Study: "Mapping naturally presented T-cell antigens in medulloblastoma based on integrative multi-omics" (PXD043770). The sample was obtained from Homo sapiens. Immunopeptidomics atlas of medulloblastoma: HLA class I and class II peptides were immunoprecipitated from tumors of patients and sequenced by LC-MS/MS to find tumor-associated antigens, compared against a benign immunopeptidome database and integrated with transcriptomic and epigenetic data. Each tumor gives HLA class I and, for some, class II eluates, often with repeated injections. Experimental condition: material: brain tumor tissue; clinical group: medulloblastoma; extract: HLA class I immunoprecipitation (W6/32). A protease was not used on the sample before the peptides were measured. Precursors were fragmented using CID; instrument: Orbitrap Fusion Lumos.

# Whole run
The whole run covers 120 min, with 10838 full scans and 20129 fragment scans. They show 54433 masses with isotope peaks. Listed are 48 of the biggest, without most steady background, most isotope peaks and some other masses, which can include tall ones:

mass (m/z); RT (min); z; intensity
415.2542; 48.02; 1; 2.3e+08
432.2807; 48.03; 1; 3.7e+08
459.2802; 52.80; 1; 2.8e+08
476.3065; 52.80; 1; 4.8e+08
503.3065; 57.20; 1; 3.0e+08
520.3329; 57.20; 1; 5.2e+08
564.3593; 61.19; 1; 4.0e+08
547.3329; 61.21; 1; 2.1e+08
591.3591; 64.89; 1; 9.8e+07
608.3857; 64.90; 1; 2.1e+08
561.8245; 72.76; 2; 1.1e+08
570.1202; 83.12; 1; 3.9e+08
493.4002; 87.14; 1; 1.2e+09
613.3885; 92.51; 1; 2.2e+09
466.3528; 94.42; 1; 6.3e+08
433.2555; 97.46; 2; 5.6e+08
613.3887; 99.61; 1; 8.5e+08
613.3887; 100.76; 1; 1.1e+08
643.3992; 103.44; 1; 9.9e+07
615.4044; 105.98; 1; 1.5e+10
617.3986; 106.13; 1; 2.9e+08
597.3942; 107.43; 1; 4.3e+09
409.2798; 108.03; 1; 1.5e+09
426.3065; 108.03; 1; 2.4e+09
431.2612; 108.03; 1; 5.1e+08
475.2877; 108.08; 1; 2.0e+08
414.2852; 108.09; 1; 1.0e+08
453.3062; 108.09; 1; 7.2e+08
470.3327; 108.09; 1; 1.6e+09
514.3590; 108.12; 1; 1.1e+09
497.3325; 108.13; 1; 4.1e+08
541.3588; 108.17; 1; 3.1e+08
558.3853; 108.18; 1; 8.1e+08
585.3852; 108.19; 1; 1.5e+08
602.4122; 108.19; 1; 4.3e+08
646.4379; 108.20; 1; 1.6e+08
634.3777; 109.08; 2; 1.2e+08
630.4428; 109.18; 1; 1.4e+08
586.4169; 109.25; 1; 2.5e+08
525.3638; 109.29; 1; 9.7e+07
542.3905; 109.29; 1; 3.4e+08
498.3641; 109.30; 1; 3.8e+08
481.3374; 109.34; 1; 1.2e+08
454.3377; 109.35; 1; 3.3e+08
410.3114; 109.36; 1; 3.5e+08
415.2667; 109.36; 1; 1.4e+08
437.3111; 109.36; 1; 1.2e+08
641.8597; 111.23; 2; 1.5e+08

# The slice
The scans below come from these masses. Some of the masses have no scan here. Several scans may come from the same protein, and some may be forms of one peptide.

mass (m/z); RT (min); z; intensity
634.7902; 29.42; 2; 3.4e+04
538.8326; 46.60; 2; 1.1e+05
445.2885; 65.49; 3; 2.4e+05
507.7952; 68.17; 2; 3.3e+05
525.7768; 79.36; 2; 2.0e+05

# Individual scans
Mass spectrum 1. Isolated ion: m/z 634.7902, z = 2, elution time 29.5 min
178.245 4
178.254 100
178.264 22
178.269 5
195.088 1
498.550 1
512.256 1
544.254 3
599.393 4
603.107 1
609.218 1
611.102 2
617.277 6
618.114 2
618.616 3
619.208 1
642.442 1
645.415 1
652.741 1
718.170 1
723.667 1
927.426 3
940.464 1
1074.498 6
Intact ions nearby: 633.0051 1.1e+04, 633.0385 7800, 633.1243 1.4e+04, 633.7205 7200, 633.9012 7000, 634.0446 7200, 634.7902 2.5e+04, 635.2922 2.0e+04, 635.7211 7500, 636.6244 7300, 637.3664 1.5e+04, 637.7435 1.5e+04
Identified fragments: 927.426: y7+ | 1074.498: y8+ +F | 195.088: b2+ +GH | 940.464: b8+ | 544.254: b9++ +M(ox)
Proposed peptides:
1. GHFENQKVM(ox)Y | good, 90%
Source protein: Drebrin (DBN1, Q16643)

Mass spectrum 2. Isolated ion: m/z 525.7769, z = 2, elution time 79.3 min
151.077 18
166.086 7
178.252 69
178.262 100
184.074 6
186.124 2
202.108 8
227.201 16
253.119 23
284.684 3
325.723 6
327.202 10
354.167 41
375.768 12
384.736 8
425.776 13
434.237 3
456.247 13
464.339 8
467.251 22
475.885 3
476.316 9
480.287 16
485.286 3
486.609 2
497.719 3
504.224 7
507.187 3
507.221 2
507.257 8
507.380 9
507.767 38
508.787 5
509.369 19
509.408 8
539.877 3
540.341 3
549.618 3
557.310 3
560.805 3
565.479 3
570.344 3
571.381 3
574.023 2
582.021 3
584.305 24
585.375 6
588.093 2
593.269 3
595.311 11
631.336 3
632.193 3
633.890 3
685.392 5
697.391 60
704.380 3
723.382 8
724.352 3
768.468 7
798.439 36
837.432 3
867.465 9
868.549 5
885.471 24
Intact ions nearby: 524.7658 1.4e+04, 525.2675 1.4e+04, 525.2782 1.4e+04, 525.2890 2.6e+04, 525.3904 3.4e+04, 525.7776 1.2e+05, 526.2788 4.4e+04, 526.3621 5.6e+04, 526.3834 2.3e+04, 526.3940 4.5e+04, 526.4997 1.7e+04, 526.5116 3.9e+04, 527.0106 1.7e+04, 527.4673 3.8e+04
Identified fragments: 166.086: y1+ +F | 253.119: y2+ +S | 354.167: y3+ +T | 467.251: y4+ +I | 595.311: y5+ +Q | 724.352: y6+ +E | 837.432: y7+ +L | 327.202: b3+ +NVL | 456.247: b4+ +E | 584.305: b5+ +Q | 697.391: b6+ +I | 798.439: b7+ +T | 885.471: b8+ +S | 867.465: b8-H2O+ | 186.124: a2+
Proposed peptides:
1. NVLEQITSF | firm, 99%
Source protein: Mediator of RNA polymerase II transcription subunit 12 (MED12, Q93074) (or a close relative)

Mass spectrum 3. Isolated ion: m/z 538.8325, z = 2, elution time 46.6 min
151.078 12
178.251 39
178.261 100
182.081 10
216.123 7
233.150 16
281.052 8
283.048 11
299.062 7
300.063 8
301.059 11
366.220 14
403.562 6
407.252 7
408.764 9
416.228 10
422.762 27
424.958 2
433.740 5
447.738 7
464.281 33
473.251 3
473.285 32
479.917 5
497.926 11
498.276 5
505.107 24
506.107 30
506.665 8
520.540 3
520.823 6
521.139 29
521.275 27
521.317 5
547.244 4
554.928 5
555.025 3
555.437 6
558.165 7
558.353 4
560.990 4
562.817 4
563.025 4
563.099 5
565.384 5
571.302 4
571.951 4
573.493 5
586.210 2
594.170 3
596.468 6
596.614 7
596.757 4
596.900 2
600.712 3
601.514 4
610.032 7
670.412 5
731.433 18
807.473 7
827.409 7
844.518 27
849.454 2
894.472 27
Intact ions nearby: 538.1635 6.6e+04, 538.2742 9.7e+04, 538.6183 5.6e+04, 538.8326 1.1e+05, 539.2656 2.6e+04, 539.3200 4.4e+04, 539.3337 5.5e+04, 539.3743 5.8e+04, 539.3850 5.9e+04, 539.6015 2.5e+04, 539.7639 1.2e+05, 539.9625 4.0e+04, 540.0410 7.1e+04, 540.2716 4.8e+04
Identified fragments: 233.150: y2+ +TL | 670.412: y6+ | 807.473: y7+ +H | 407.252: b3+ +IRH | 731.433: b6+ +PNI | 366.220: b6++ | 844.518: b7+ +I | 422.762: b7++ | 473.285: b8++ +T | 464.281: b8-H2O++
Proposed peptides:
1. IRHPNIITL | firm, 99%
Source protein: Death-associated protein kinase 3 (DAPK3, O43293)

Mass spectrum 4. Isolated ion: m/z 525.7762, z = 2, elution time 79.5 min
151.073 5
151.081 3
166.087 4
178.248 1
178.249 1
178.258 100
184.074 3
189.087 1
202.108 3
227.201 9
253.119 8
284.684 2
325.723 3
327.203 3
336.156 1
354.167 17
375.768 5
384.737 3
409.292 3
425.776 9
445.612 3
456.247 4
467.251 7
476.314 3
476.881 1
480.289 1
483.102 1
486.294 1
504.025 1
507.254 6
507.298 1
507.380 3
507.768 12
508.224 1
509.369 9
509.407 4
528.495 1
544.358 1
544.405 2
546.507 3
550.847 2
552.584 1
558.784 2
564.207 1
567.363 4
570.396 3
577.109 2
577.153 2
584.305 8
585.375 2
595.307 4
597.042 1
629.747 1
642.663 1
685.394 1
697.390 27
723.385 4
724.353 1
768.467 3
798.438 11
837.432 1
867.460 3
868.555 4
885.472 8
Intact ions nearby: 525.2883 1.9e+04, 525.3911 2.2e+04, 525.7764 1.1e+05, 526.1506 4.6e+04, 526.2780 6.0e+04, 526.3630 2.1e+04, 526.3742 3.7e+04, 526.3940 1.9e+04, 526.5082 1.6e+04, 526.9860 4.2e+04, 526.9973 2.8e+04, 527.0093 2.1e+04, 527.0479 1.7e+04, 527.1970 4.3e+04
Same precursor as scan 2 and at about the same time. Recurring here: scan 2's b8+, y1+, y2+, y3+, y4+, y5+, y6+ and y7+.
Identified fragments: 166.087: y1+ +F | 253.119: y2+ +S | 354.167: y3+ +T | 467.251: y4+ +I | 595.307: y5+ +Q | 724.353: y6+ +E | 837.432: y7+ +L | 327.203: b3+ +NVL | 456.247: b4+ +E | 584.305: b5+ +Q | 697.390: b6+ +I | 798.438: b7+ +T | 885.472: b8+ +S | 336.156: y3-H2O+ | 867.460: b8-H2O+
Proposed peptides:
1. NVLEQITSF | firm, 99%
Source protein: Mediator of RNA polymerase II transcription subunit 12 (MED12, Q93074) (or a close relative)

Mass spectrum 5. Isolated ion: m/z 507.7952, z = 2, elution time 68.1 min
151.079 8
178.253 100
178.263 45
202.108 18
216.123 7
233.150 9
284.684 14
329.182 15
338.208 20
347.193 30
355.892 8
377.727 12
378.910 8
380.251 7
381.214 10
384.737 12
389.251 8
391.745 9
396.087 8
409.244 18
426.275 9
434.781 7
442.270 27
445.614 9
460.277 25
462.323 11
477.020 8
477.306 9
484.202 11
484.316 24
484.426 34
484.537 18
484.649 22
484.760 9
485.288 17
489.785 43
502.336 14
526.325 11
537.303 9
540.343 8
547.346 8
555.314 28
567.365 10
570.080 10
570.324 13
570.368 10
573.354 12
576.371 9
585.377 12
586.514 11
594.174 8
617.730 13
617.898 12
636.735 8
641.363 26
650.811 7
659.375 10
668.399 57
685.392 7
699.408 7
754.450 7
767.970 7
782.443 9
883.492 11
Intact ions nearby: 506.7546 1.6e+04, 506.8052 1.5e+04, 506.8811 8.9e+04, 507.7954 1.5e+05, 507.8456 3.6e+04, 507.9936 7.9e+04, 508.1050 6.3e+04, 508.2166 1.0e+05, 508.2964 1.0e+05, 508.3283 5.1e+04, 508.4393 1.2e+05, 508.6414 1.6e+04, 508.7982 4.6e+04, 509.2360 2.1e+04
Identified fragments: 233.150: y2+ +TL | 347.193: y3+ +N | 460.277: y4+ +I | 659.375: y6+ +AQ | 555.314: b5+ | 668.399: b6+ +I | 782.443: b7+ +N | 883.492: b8+ +T | 329.182: y3-H2O+ | 442.270: y4-H2O+ | 570.324: y5-H2O+ | 641.363: y6-H2O+ | 754.450: y7-H2O+ | 338.208: b3-H2O+ | 409.244: b4-H2O+ | 537.303: b5-H2O+ | 426.275: internal-IIAQ
Proposed peptides:
1. EIIAQINTL | firm, 99%
Source protein: Inositol polyphosphate-4-phosphatase type I A (INPP4A, Q96PE3)

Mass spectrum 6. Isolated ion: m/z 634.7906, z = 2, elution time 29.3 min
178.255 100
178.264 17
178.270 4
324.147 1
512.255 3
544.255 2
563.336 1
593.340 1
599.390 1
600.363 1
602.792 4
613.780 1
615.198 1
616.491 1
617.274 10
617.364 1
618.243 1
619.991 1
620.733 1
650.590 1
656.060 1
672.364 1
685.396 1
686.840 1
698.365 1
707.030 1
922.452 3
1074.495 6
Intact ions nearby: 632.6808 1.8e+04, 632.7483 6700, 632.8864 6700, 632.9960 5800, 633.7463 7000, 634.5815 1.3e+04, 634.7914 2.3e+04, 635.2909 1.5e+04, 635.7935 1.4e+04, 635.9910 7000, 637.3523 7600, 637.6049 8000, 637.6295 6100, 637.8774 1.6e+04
Identified fragments: 1074.495: y8+ | 544.255: b9++ | 324.147: b3-H2O+ | 922.452: b8-H2O+ | 602.792: precursor-CH4SO++
Proposed peptides:
1. GHFENQKVM(ox)Y | tentative, 60%
Source protein: Drebrin (DBN1, Q16643), if the peptide is right

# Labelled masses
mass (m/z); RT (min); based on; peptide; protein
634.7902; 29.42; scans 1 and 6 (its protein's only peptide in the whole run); GHFENQKVM(ox)Y; DBN1 (rests on one peptide)
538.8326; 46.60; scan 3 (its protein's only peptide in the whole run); IRHPNIITL; DAPK3 (rests on one peptide)
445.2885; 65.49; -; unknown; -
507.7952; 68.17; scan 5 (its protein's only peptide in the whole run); EIIAQINTL; INPP4A (rests on one peptide)
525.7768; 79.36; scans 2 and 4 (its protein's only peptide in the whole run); NVLEQITSF; MED12 (or a close relative) (rests on one peptide)